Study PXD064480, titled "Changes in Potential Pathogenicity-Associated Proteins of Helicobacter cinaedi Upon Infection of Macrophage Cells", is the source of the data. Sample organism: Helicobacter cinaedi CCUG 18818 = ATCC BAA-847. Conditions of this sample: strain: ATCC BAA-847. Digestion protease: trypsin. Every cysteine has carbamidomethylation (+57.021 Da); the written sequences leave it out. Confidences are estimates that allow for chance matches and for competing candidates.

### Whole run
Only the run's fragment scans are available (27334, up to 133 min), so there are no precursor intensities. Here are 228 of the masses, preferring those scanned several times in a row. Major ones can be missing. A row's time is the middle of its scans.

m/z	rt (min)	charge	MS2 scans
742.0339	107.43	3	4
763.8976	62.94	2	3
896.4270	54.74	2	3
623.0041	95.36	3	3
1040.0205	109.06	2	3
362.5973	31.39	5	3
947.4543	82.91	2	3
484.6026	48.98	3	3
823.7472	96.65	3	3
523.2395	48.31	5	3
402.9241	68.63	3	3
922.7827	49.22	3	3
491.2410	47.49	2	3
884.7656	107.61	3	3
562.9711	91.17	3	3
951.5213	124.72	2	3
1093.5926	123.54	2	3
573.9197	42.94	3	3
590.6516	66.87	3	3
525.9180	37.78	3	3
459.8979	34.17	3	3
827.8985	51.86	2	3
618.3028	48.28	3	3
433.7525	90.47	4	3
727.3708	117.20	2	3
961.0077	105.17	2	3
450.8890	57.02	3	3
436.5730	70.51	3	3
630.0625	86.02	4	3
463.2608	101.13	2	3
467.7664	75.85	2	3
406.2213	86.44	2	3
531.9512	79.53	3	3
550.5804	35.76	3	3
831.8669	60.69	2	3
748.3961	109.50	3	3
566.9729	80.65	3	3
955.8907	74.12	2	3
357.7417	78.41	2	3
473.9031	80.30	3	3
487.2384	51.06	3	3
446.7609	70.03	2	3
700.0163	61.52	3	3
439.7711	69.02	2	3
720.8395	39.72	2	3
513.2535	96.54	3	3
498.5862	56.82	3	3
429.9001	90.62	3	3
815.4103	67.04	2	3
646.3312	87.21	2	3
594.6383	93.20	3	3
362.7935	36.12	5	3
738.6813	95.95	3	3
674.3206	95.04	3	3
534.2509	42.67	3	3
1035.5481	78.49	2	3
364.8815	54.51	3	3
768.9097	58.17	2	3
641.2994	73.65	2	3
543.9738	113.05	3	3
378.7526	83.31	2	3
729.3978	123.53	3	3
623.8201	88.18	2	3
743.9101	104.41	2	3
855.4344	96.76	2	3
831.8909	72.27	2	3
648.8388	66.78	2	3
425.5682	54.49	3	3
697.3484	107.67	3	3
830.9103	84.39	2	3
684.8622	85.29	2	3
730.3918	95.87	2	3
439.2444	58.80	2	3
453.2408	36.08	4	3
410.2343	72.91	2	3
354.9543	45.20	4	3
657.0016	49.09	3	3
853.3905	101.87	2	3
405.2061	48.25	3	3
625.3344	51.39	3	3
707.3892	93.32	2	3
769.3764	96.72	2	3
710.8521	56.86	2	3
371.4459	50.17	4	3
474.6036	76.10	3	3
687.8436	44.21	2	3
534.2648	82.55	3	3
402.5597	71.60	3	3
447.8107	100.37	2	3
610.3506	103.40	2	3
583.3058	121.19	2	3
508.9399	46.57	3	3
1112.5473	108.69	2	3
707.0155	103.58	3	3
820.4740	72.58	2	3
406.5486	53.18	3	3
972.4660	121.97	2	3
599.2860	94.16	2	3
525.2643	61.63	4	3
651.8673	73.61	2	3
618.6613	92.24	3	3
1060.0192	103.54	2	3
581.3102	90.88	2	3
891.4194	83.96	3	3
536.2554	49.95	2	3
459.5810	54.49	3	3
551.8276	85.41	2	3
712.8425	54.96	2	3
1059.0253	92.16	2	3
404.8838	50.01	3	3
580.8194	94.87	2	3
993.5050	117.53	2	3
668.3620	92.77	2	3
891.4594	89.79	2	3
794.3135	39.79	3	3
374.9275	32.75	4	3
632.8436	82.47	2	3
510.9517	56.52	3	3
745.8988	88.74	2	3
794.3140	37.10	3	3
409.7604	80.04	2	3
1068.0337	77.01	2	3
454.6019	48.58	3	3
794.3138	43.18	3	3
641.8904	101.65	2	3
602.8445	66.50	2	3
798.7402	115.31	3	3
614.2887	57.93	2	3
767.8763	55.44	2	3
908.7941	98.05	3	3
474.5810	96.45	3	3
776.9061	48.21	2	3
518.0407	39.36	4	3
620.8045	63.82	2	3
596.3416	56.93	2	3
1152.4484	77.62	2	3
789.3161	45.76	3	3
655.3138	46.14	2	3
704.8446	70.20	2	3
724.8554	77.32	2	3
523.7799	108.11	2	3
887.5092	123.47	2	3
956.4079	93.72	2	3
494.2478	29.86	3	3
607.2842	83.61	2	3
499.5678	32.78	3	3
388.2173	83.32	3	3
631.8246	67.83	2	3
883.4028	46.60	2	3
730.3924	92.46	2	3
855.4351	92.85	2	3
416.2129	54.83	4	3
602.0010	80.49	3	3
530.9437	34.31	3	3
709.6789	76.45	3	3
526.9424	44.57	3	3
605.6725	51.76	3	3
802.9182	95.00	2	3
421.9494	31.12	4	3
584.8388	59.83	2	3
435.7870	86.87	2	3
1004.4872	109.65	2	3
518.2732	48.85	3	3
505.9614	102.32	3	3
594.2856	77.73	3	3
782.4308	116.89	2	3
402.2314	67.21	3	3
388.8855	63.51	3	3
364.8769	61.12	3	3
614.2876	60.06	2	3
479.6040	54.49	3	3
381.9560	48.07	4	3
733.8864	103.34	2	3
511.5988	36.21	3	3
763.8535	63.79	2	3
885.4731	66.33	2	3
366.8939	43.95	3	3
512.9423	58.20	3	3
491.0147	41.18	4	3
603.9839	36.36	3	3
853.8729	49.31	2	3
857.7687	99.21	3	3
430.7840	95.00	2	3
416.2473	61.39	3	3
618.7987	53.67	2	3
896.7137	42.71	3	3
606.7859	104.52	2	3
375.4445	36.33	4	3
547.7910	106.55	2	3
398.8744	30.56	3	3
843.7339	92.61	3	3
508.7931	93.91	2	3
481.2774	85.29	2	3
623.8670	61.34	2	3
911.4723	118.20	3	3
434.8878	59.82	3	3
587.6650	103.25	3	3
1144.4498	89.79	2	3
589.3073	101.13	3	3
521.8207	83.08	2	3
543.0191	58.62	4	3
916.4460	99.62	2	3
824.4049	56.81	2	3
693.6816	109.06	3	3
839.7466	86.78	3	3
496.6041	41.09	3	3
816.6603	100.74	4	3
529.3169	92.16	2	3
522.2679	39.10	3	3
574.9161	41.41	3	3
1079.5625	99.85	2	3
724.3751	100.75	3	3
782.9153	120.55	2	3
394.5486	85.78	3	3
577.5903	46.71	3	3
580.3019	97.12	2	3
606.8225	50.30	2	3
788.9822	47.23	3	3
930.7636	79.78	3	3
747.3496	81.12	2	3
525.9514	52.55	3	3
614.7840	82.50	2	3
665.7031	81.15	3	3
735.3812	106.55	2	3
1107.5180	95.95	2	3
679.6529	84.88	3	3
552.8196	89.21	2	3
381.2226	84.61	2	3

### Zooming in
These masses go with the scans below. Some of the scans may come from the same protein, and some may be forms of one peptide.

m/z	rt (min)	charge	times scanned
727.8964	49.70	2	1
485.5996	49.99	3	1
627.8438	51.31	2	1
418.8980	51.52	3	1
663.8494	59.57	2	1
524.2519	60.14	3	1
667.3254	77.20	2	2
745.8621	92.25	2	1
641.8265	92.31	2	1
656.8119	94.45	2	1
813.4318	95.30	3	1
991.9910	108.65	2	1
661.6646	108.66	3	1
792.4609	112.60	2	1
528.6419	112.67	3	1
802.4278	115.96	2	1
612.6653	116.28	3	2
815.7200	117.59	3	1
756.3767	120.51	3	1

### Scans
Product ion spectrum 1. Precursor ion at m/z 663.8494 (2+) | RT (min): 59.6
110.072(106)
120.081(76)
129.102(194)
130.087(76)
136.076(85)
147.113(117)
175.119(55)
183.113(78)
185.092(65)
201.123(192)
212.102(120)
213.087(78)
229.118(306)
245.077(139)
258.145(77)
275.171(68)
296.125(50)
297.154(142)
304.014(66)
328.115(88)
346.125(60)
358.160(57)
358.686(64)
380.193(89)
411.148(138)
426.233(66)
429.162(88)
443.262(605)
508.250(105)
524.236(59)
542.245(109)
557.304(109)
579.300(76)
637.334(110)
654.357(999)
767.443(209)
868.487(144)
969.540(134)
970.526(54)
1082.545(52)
Assignments: 147.113 -> y1, 275.171 -> y2, 443.262 -> y4, 557.304 -> y5, 654.357 -> y6, 767.443 -> y7, 868.487 -> y8, 969.540 -> y9, 229.118 -> b2, 358.160 -> b3, 129.102 -> y1-18, 130.087 -> y1-17, 258.145 -> y2-17, 426.233 -> y4-17, 637.334 -> y6-17, 542.245 -> b5-18, 201.123 -> a2, 212.102 -> int PN, 245.077 -> int DE, 297.154 -> int PAQ, 328.115 -> int DET-18, 346.125 -> int DET, 380.193 -> int PNPA, 508.250 -> int PNPAQ
What it could be:
- IDETTLPNPAQK, 0.99
Protein: Coproporphyrinogen-III oxidase (hemN_1, A0AAI8QFA6)

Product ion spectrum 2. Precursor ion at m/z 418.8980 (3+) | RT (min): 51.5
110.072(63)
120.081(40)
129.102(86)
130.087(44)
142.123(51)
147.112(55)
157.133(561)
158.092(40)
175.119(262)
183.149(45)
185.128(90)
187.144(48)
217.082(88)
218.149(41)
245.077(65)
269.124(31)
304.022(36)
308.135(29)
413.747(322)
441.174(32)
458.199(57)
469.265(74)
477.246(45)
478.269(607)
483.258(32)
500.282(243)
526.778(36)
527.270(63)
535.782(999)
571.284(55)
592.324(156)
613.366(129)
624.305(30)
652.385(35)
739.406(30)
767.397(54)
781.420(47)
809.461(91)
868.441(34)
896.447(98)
Assignments: 175.119 -> y1, 500.282 -> y4, 613.366 -> y5, 413.747 -> y7(2+), 478.269 -> y8(2+), 535.782 -> y9(2+), 592.324 -> y10(2+), 185.128 -> b2, 158.092 -> y1-17, 483.258 -> y4-17, 809.461 -> y7-17, 469.265 -> y8-18(2+), 526.778 -> y9-18(2+), 527.270 -> y9-17(2+), 624.305 -> b6-18, 157.133 -> a2, 217.082 -> int DE-28, 245.077 -> int DE, 458.199 -> int DEGR
What it could be:
- ALDEGRLPVER, 0.99
Protein: Coproporphyrinogen-III oxidase (hemN_1, A0AAI8QFA6)

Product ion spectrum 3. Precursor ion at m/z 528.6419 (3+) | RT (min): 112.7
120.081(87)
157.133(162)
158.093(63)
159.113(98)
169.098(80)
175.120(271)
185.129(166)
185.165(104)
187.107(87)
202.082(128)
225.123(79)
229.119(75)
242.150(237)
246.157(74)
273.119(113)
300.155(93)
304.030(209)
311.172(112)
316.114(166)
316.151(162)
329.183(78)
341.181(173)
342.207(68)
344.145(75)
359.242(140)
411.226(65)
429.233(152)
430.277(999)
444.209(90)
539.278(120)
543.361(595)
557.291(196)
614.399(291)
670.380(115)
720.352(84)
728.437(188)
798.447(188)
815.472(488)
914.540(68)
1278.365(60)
Assignments: 175.120 -> y1, 246.157 -> y2, 359.242 -> y3, 430.277 -> y4, 543.361 -> y5, 614.399 -> y6, 728.437 -> y7, 815.472 -> y8, 914.540 -> y9, 242.150 -> b2, 329.183 -> b3, 557.291 -> b5, 670.380 -> b6, 158.093 -> y1-17, 798.447 -> y8-17, 225.123 -> b2-17, 311.172 -> b3-18, 411.226 -> b4-17, 539.278 -> b5-18, 157.133 -> int AI-28, 159.113 -> int SV-28, 169.098 -> int SV-18, 185.129 -> int AI, 187.107 -> int SV, 202.082 -> int SN, 229.119 -> int VE, 273.119 -> int SNA, 316.151 -> int SVE, 429.233 -> int SVEI, 444.209 -> int QSVE
What it could be:
- IQSVEIVSNAIALAR, 0.99
Protein: Coproporphyrinogen-III oxidase (hemN_1, A0AAI8QFA6)

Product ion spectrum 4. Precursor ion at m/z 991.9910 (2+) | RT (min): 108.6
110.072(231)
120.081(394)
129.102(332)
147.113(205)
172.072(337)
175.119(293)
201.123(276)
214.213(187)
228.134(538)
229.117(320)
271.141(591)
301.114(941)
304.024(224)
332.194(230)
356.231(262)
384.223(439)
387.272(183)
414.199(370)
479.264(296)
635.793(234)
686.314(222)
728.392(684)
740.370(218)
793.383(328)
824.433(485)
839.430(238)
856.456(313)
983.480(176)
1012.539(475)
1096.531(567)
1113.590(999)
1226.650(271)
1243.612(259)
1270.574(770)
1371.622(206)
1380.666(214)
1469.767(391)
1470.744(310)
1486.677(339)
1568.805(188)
Assignments: 147.113 -> y1, 332.194 -> y3, 479.264 -> y4, 824.433 -> y7, 1096.531 -> y11, 1243.612 -> y12, 1380.666 -> y13, 229.117 -> b2, 740.370 -> b6, 129.102 -> y1-18, 201.123 -> a2, 983.480 -> precursor-17(2+), 110.072 -> immonium H, 120.081 -> immonium F
What it could be:
- EVVQFHFGGGTPTFFNAK, 0.90
Protein: Coproporphyrinogen-III oxidase (hemN_1, A0AAI8QFA6)
Probably mixed in: NGEIVDQITGVQPEDVIR, charge 2, m/z 991.51; its peaks: 172.072 -> b2, 175.119 -> y1, 301.114 -> b3, 387.272 -> y3, 414.199 -> b4, 728.392 -> y6, 856.456 -> y7, 1012.539 -> y9, 1113.590 -> y10, 1469.767 -> y13

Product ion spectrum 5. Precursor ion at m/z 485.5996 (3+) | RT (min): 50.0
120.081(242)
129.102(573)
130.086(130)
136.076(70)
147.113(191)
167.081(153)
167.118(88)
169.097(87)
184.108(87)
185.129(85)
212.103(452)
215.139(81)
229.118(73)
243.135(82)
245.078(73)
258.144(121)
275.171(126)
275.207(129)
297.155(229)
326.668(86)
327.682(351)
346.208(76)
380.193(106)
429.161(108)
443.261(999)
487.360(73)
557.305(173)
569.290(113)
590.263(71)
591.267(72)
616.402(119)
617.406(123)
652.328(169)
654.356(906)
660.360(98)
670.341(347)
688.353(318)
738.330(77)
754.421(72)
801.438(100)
Relative to scan 1, the neutral mass is about 128.09 Da heavier. Recurring here: scan 1's y1, y2, y4, y5 and y6.
Assignments: 147.113 -> y1, 275.171 -> y2, 346.208 -> y3, 443.261 -> y4, 557.305 -> y5, 654.356 -> y6, 327.682 -> y6(2+), 688.353 -> b6, 801.438 -> b7, 129.102 -> y1-18, 130.086 -> y1-17, 258.144 -> y2-17, 569.290 -> b5-18, 670.341 -> b6-18, 660.360 -> a6, 169.097 -> int PA, 184.108 -> int PN-28, 212.103 -> int PN, 215.139 -> int TL, 229.118 -> int ID, 245.078 -> int DE, 297.155 -> int PAQ, 380.193 -> int PNPA
What it could be:
- KIDETTLPNPAQK, 0.99
Protein: Coproporphyrinogen-III oxidase (hemN_1, A0AAI8QFA6)

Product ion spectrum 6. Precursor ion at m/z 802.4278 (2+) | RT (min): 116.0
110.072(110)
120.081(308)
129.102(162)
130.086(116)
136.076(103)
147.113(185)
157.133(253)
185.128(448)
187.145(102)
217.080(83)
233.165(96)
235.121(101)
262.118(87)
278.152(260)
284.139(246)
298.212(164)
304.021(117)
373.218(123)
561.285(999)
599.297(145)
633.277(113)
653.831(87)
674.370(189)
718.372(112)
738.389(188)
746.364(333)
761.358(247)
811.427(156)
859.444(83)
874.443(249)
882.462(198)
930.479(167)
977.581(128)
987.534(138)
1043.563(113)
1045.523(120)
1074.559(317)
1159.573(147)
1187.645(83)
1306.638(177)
Assignments: 147.113 -> y1, 278.152 -> y2, 561.285 -> y4, 674.370 -> y5, 811.427 -> y6, 882.462 -> y7, 1045.523 -> y8, 1159.573 -> y9, 1306.638 -> y10, 653.831 -> y10(2+), 185.128 -> b2, 298.212 -> b3, 930.479 -> b8, 1043.563 -> b9, 129.102 -> y1-18, 130.086 -> y1-17, 157.133 -> a2, 262.118 -> int FN, 284.139 -> int PW, 110.072 -> immonium H, 120.081 -> immonium F, 136.076 -> immonium Y
What it could be:
- LAIFNYAHLPWMK, 0.99
Protein: Coproporphyrinogen-III oxidase (hemN_1, A0AAI8QFA6)

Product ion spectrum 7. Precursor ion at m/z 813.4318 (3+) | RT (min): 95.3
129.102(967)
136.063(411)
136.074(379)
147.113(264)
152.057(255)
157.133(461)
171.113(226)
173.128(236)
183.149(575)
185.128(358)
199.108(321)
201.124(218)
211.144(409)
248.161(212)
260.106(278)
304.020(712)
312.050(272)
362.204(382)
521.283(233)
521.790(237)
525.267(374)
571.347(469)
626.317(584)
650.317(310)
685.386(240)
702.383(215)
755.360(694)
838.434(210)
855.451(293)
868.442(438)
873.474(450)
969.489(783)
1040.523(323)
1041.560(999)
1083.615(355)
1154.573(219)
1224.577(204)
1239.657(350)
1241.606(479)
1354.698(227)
Assignments: no assignments
What it could be: unassigned

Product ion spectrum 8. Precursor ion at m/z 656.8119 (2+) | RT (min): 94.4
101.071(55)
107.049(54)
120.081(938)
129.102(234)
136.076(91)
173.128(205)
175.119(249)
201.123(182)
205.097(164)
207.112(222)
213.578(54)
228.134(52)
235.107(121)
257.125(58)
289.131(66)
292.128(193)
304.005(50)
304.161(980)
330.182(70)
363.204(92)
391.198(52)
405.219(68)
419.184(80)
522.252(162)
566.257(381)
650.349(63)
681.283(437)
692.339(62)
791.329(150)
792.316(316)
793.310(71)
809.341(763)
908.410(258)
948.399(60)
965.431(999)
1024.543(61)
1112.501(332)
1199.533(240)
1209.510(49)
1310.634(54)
Assignments: 175.119 -> y1, 304.161 -> y2, 419.184 -> y3, 566.257 -> y4, 681.283 -> y5, 809.341 -> y6, 908.410 -> y7, 965.431 -> y8, 1112.501 -> y9, 1199.533 -> y10, 201.123 -> b2, 791.329 -> y6-18, 792.316 -> y6-17, 948.399 -> y8-17, 330.182 -> b3-18, 173.128 -> a2, 205.097 -> int FG, 207.112 -> int SF-28, 228.134 -> int VQ, 235.107 -> int SF, 292.128 -> int SFG, 391.198 -> int SFGV, 101.071 -> immonium Q, 120.081 -> immonium F
What it could be:
- LSFGVQDFDER, 0.99
Protein: Coproporphyrinogen-III oxidase (hemN_1, A0AAI8QFA6)

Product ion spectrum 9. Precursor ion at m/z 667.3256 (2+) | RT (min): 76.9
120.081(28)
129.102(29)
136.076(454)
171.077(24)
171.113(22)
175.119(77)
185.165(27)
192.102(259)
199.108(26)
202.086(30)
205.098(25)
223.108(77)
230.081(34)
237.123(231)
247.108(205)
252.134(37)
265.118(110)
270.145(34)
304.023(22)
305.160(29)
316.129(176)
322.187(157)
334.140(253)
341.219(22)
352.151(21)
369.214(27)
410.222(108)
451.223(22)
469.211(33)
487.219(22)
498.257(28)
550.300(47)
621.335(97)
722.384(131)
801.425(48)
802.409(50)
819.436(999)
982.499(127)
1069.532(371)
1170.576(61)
Assignments: 175.119 -> y1, 322.187 -> y2, 550.300 -> y4, 621.335 -> y5, 722.384 -> y6, 819.436 -> y7, 410.222 -> y7(2+), 982.499 -> y8, 1069.532 -> y9, 1170.576 -> y10, 265.118 -> b2, 352.151 -> b3, 305.160 -> y2-17, 801.425 -> y7-18, 802.409 -> y7-17, 247.108 -> b2-18, 334.140 -> b3-18, 237.123 -> a2, 171.113 -> int AV, 199.108 -> int PT, 252.134 -> int PTA-18, 270.145 -> int PTA, 369.214 -> int PTAV, 498.257 -> int PTAVE, 120.081 -> immonium F, 136.076 -> immonium Y
What it could be:
- YTSYPTAVEFR, 0.99
Protein: Coproporphyrinogen-III oxidase (hemN_1, A0AAI8QFA6)

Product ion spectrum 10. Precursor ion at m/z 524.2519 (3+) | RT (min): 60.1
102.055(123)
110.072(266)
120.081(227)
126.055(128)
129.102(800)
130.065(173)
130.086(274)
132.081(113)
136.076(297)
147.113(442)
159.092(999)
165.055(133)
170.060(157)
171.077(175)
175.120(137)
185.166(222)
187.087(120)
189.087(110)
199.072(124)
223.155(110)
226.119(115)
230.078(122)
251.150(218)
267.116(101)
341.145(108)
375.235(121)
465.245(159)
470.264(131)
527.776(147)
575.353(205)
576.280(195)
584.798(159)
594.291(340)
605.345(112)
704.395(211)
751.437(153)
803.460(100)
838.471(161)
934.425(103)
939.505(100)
Assignments: 147.113 -> y1, 751.437 -> y6, 838.471 -> y7, 470.264 -> y8(2+), 527.776 -> y9(2+), 584.798 -> y10(2+), 129.102 -> y1-18, 130.086 -> y1-17, 576.280 -> y10-17(2+), 199.072 -> b2-18, 102.055 -> a1, 189.087 -> a2, 230.078 -> int ND, 136.076 -> immonium Y, 159.092 -> immonium W
What it could be:
- ESWNDTSYKEALK, 0.99
Protein: Coproporphyrinogen-III oxidase (hemN_1, A0AAI8QFA6)

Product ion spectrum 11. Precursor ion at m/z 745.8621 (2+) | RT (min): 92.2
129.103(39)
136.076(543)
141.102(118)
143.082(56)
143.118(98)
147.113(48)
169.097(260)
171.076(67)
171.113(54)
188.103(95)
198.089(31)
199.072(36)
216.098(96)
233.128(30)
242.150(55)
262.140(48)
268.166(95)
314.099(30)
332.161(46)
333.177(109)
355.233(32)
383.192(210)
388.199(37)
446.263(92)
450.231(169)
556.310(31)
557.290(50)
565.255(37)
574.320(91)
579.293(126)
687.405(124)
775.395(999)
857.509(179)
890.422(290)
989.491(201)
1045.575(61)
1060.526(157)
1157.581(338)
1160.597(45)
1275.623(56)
Assignments: no assignments
What it could be: no reliable match
Part of the spectrum fits: GIYPAVDPLDSTSR, charge 2, m/z 745.88; its peaks: 171.113 -> b2, 450.231 -> y4, 565.255 -> y5, 775.395 -> y7, 890.422 -> y8, 989.491 -> y9, 1060.526 -> y10, 1157.581 -> y11

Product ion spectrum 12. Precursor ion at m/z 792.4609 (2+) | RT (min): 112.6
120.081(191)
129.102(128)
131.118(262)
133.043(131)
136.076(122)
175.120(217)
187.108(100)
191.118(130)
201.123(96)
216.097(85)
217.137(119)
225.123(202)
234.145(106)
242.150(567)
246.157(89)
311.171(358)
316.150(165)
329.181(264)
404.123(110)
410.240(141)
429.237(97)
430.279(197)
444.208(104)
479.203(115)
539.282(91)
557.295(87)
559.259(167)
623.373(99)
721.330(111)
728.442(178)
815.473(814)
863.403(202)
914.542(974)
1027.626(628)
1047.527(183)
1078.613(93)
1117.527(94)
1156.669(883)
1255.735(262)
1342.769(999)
The same neutral mass as scan 3, in a different charge state and at about the same time. Recurring here: scan 3's b3, b5, y1, y2, y4, y7, y8 and y9.
Assignments: 175.120 -> y1, 246.157 -> y2, 430.279 -> y4, 728.442 -> y7, 815.473 -> y8, 914.542 -> y9, 1027.626 -> y10, 1156.669 -> y11, 1255.735 -> y12, 1342.769 -> y13, 242.150 -> b2, 329.181 -> b3, 557.295 -> b5, 225.123 -> b2-17, 311.171 -> b3-18, 410.240 -> b4-18, 539.282 -> b5-18, 187.108 -> int SV, 216.097 -> int QS, 316.150 -> int SVE, 429.237 -> int SVEI, 444.208 -> int QSVE
What it could be:
- IQSVEIVSNAIALAR, 0.99
Protein: Coproporphyrinogen-III oxidase (hemN_1, A0AAI8QFA6)

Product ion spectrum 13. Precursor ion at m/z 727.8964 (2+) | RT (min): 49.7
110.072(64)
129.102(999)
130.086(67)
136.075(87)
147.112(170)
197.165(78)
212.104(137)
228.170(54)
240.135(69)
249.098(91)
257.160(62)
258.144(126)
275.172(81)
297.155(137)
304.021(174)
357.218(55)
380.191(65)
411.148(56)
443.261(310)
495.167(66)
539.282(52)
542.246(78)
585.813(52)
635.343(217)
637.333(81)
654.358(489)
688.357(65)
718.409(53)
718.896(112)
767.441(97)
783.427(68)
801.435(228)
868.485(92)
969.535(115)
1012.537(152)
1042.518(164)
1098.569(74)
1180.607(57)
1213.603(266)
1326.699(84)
The same neutral mass as scan 5, in a different charge state and at about the same time. The peaks in common include that scan's b6, b7, y1, y2, y4 and y6.
Assignments: 147.112 -> y1, 275.172 -> y2, 443.261 -> y4, 654.358 -> y6, 767.441 -> y7, 868.485 -> y8, 969.535 -> y9, 1098.569 -> y10, 1213.603 -> y11, 1326.699 -> y12, 357.218 -> b3, 688.357 -> b6, 801.435 -> b7, 1012.537 -> b9, 1180.607 -> b11, 129.102 -> y1-18, 130.086 -> y1-17, 257.160 -> y2-18, 258.144 -> y2-17, 637.333 -> y6-17, 783.427 -> b7-18, 718.896 -> precursor-18(2+), 212.104 -> int PN, 297.155 -> int PAQ, 380.191 -> int PNPA
What it could be:
- KIDETTLPNPAQK, 0.99
Protein: Coproporphyrinogen-III oxidase (hemN_1, A0AAI8QFA6)

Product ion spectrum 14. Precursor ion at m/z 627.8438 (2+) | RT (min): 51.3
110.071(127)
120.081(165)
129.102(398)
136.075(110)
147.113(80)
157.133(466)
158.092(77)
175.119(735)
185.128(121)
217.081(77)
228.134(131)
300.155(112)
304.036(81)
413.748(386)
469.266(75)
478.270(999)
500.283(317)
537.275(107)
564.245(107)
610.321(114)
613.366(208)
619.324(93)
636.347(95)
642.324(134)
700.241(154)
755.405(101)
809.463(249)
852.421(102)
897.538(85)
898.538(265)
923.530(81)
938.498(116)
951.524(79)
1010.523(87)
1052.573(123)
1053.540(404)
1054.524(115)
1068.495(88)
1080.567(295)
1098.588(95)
The same neutral mass as scan 2, in a different charge state and at about the same time. Recurring here: that scan's b2, y1, y4, y5, y7(2+) and y8(2+).
Assignments: 175.119 -> y1, 500.283 -> y4, 613.366 -> y5, 413.748 -> y7(2+), 478.270 -> y8(2+), 185.128 -> b2, 300.155 -> b3, 642.324 -> b6, 755.405 -> b7, 951.524 -> b9, 1080.567 -> b10, 158.092 -> y1-17, 809.463 -> y7-17, 938.498 -> y8-17, 469.266 -> y8-18(2+), 1053.540 -> y9-17, 157.133 -> a2, 923.530 -> a9, 1052.573 -> a10, 619.324 -> precursor-17(2+)
What it could be:
- ALDEGRLPVER, 0.99
Protein: Coproporphyrinogen-III oxidase (hemN_1, A0AAI8QFA6)
Probably mixed in: HNDGM[Oxidation]EISESEVYQAR, charge 3, m/z 627.61; its peaks: 537.275 -> y4, 636.347 -> y5, 852.421 -> y7, 1068.495 -> y9

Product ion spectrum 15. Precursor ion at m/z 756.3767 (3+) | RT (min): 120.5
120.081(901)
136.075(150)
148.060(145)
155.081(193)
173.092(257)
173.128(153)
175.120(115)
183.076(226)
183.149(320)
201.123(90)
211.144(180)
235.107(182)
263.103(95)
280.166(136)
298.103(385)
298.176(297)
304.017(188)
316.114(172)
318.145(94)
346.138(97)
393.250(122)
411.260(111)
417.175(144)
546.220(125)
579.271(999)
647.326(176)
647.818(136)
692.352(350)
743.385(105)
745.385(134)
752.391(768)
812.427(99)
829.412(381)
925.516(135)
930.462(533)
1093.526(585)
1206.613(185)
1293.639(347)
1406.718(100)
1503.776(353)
Assignments: 175.120 -> y1, 579.271 -> y4, 692.352 -> y5, 829.412 -> y6, 930.462 -> y7, 1093.526 -> y8, 1206.613 -> y9, 1293.639 -> y10, 647.326 -> y10(2+), 1406.718 -> y11, 1503.776 -> y12, 752.391 -> y12(2+), 316.114 -> b3, 743.385 -> y12-18(2+), 183.076 -> b2-18, 298.103 -> b3-18, 546.220 -> b5-18, 173.092 -> a2, 173.128 -> int SL-28, 183.149 -> int LP-28, 201.123 -> int SL, 211.144 -> int LP, 235.107 -> int DF-28, 263.103 -> int DF, 280.166 -> int SLP-18, 298.176 -> int SLP, 411.260 -> int SLPL, 120.081 -> immonium F, 136.075 -> immonium Y
What it could be:
- EADFTSLPLSLYTHLPFCR, 0.99
Protein: Coproporphyrinogen-III oxidase (hemN_1, A0AAI8QFA6)

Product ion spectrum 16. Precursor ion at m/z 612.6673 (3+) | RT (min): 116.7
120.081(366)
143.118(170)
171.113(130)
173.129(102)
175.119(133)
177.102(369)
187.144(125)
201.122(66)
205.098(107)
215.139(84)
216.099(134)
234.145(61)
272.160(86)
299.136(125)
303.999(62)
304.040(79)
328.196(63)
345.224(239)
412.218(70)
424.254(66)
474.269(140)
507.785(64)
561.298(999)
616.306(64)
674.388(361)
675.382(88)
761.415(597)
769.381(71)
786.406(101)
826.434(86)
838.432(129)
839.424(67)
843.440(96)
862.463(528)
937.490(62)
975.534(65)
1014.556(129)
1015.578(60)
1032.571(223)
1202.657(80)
Assignments: 175.119 -> y1, 345.224 -> y3, 474.269 -> y4, 561.298 -> y5, 674.388 -> y6, 761.415 -> y7, 862.463 -> y8, 975.534 -> y9, 1032.571 -> y10, 205.098 -> b2, 328.196 -> y3-17, 1014.556 -> y10-18, 507.785 -> y10-18(2+), 616.306 -> b6-18, 786.406 -> b8-18, 843.440 -> b9-18, 177.102 -> a2, 143.118 -> int IG-28, 171.113 -> int IG, 173.129 -> int SI-28, 187.144 -> int TI-28, 201.122 -> int SI, 215.139 -> int TI, 216.099 -> int SQ, 272.160 -> int TIG, 120.081 -> immonium F
What it could be:
- GFSQTIGIGLTSISEGLR, 0.99
Protein: Coproporphyrinogen-III oxidase (hemN_1, A0AAI8QFA6)

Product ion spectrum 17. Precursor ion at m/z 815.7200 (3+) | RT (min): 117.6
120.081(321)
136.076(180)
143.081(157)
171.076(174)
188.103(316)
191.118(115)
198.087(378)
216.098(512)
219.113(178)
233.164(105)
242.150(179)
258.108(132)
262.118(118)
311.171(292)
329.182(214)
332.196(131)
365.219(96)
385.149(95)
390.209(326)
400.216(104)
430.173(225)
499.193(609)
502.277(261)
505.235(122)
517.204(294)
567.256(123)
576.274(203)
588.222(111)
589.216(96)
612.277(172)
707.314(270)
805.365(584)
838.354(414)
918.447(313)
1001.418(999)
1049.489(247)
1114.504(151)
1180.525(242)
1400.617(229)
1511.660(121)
Assignments: 365.219 -> y3, 502.277 -> y4, 805.365 -> y7, 918.447 -> y8, 1049.489 -> y9, 1180.525 -> y10, 1400.617 -> y12, 216.098 -> b2, 329.182 -> b3, 400.216 -> b4, 1114.504 -> b19(2+), 1511.660 -> y13-17, 198.087 -> b2-18, 311.171 -> b3-18, 188.103 -> a2, 191.118 -> int AF-28, 219.113 -> int AF, 242.150 -> int LQ, 258.108 -> int QE, 332.196 -> int IAF, 120.081 -> immonium F, 136.076 -> immonium Y
What it could be:
- NTIAFLQEQGYMMIGMDHFAK, 0.99
Protein: Coproporphyrinogen-III oxidase (hemN_1, A0AAI8QFA6)

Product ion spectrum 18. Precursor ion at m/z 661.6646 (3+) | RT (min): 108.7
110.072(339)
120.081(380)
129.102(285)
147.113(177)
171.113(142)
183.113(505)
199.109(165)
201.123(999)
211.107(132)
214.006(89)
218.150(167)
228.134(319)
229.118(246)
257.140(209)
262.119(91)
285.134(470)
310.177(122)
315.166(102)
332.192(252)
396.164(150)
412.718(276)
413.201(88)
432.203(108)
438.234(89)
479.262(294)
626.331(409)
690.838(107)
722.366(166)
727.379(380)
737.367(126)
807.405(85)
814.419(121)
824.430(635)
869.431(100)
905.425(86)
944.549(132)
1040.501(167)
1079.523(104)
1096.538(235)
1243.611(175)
The same neutral mass as scan 4, at another charge and at about the same time. Recurring here: scan 4's b2, y1, y3, y4, y7, y11 and y12.
Assignments: 147.113 -> y1, 218.150 -> y2, 332.192 -> y3, 479.262 -> y4, 626.331 -> y5, 727.379 -> y6, 824.430 -> y7, 412.718 -> y7(2+), 1096.538 -> y11, 1243.611 -> y12, 690.838 -> y13(2+), 229.118 -> b2, 129.102 -> y1-18, 315.166 -> y3-17, 807.405 -> y7-17, 1079.523 -> y11-17, 211.107 -> b2-18, 310.177 -> b3-18, 438.234 -> b4-18, 722.366 -> b6-18, 869.431 -> b7-18, 1040.501 -> b10-18, 201.123 -> a2, 171.113 -> int TP-28, 199.109 -> int TP, 228.134 -> int VQ, 257.140 -> int FH-28, 262.119 -> int FN, 285.134 -> int FH, 432.203 -> int FHF, 110.072 -> immonium H, 120.081 -> immonium F
What it could be:
- EVVQFHFGGGTPTFFNAK, 0.99
Protein: Coproporphyrinogen-III oxidase (hemN_1, A0AAI8QFA6)

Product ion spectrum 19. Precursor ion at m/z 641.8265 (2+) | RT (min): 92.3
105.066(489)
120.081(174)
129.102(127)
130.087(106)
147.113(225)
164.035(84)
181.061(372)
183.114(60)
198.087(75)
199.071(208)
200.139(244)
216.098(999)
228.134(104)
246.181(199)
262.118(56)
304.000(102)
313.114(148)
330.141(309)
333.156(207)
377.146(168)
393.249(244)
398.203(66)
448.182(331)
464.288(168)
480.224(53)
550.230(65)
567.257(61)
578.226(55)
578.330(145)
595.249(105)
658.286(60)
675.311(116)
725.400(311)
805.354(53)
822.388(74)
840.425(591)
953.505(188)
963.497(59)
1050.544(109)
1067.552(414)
Assignments: 147.113 -> y1, 246.181 -> y2, 393.249 -> y3, 464.288 -> y4, 578.330 -> y5, 725.400 -> y6, 840.425 -> y7, 953.505 -> y8, 1067.552 -> y9, 216.098 -> b2, 330.141 -> b3, 129.102 -> y1-18, 130.087 -> y1-17, 198.087 -> b2-18, 199.071 -> b2-17, 313.114 -> b3-17, 200.139 -> int NI-28, 228.134 -> int NI, 262.118 -> int FN, 333.156 -> int FNA, 377.146 -> int DFN, 448.182 -> int DFNA, 480.224 -> int FNAF, 120.081 -> immonium F
What it could be:
- SQNIDFNAFVK, 0.99
Protein: Coproporphyrinogen-III oxidase (hemN_1, A0AAI8QFA6)

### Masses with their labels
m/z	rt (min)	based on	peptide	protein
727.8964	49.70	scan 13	KIDETTLPNPAQK	Coproporphyrinogen-III oxidase (A0AAI8QFA6)
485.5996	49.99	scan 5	KIDETTLPNPAQK	Coproporphyrinogen-III oxidase (A0AAI8QFA6)
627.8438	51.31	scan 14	ALDEGRLPVER	Coproporphyrinogen-III oxidase (A0AAI8QFA6)
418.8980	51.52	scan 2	ALDEGRLPVER	Coproporphyrinogen-III oxidase (A0AAI8QFA6)
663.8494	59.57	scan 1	IDETTLPNPAQK	Coproporphyrinogen-III oxidase (A0AAI8QFA6)
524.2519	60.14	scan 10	ESWNDTSYKEALK	Coproporphyrinogen-III oxidase (A0AAI8QFA6)
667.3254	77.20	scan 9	YTSYPTAVEFR	Coproporphyrinogen-III oxidase (A0AAI8QFA6)
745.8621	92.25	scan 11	unlabelled	-
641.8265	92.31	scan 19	SQNIDFNAFVK	Coproporphyrinogen-III oxidase (A0AAI8QFA6)
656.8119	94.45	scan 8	LSFGVQDFDER	Coproporphyrinogen-III oxidase (A0AAI8QFA6)
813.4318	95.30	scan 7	unlabelled	-
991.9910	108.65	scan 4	EVVQFHFGGGTPTFFNAK	Coproporphyrinogen-III oxidase (A0AAI8QFA6)
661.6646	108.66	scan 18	EVVQFHFGGGTPTFFNAK	Coproporphyrinogen-III oxidase (A0AAI8QFA6)
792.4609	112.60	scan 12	IQSVEIVSNAIALAR	Coproporphyrinogen-III oxidase (A0AAI8QFA6)
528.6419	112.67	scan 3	IQSVEIVSNAIALAR	Coproporphyrinogen-III oxidase (A0AAI8QFA6)
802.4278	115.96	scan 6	LAIFNYAHLPWMK	Coproporphyrinogen-III oxidase (A0AAI8QFA6)
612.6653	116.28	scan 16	GFSQTIGIGLTSISEGLR	Coproporphyrinogen-III oxidase (A0AAI8QFA6)
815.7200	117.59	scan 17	NTIAFLQEQGYMMIGMDHFAK	Coproporphyrinogen-III oxidase (A0AAI8QFA6)
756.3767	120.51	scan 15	EADFTSLPLSLYTHLPFCR	Coproporphyrinogen-III oxidase (A0AAI8QFA6)

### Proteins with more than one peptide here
- Scans 1, 2, 3, 4, 5, 6, 8, 9, 10, 12, 13, 14, 15, 16, 17, 18 and 19: 13 peptides of Coproporphyrinogen-III oxidase (hemN_1, A0AAI8QFA6). These scans cover residues 2-12, 20-62, 104-121, 168-178, 186-200, 238-250, 255-267, 273-293, 318-335 and 350-360 of its 457 residues.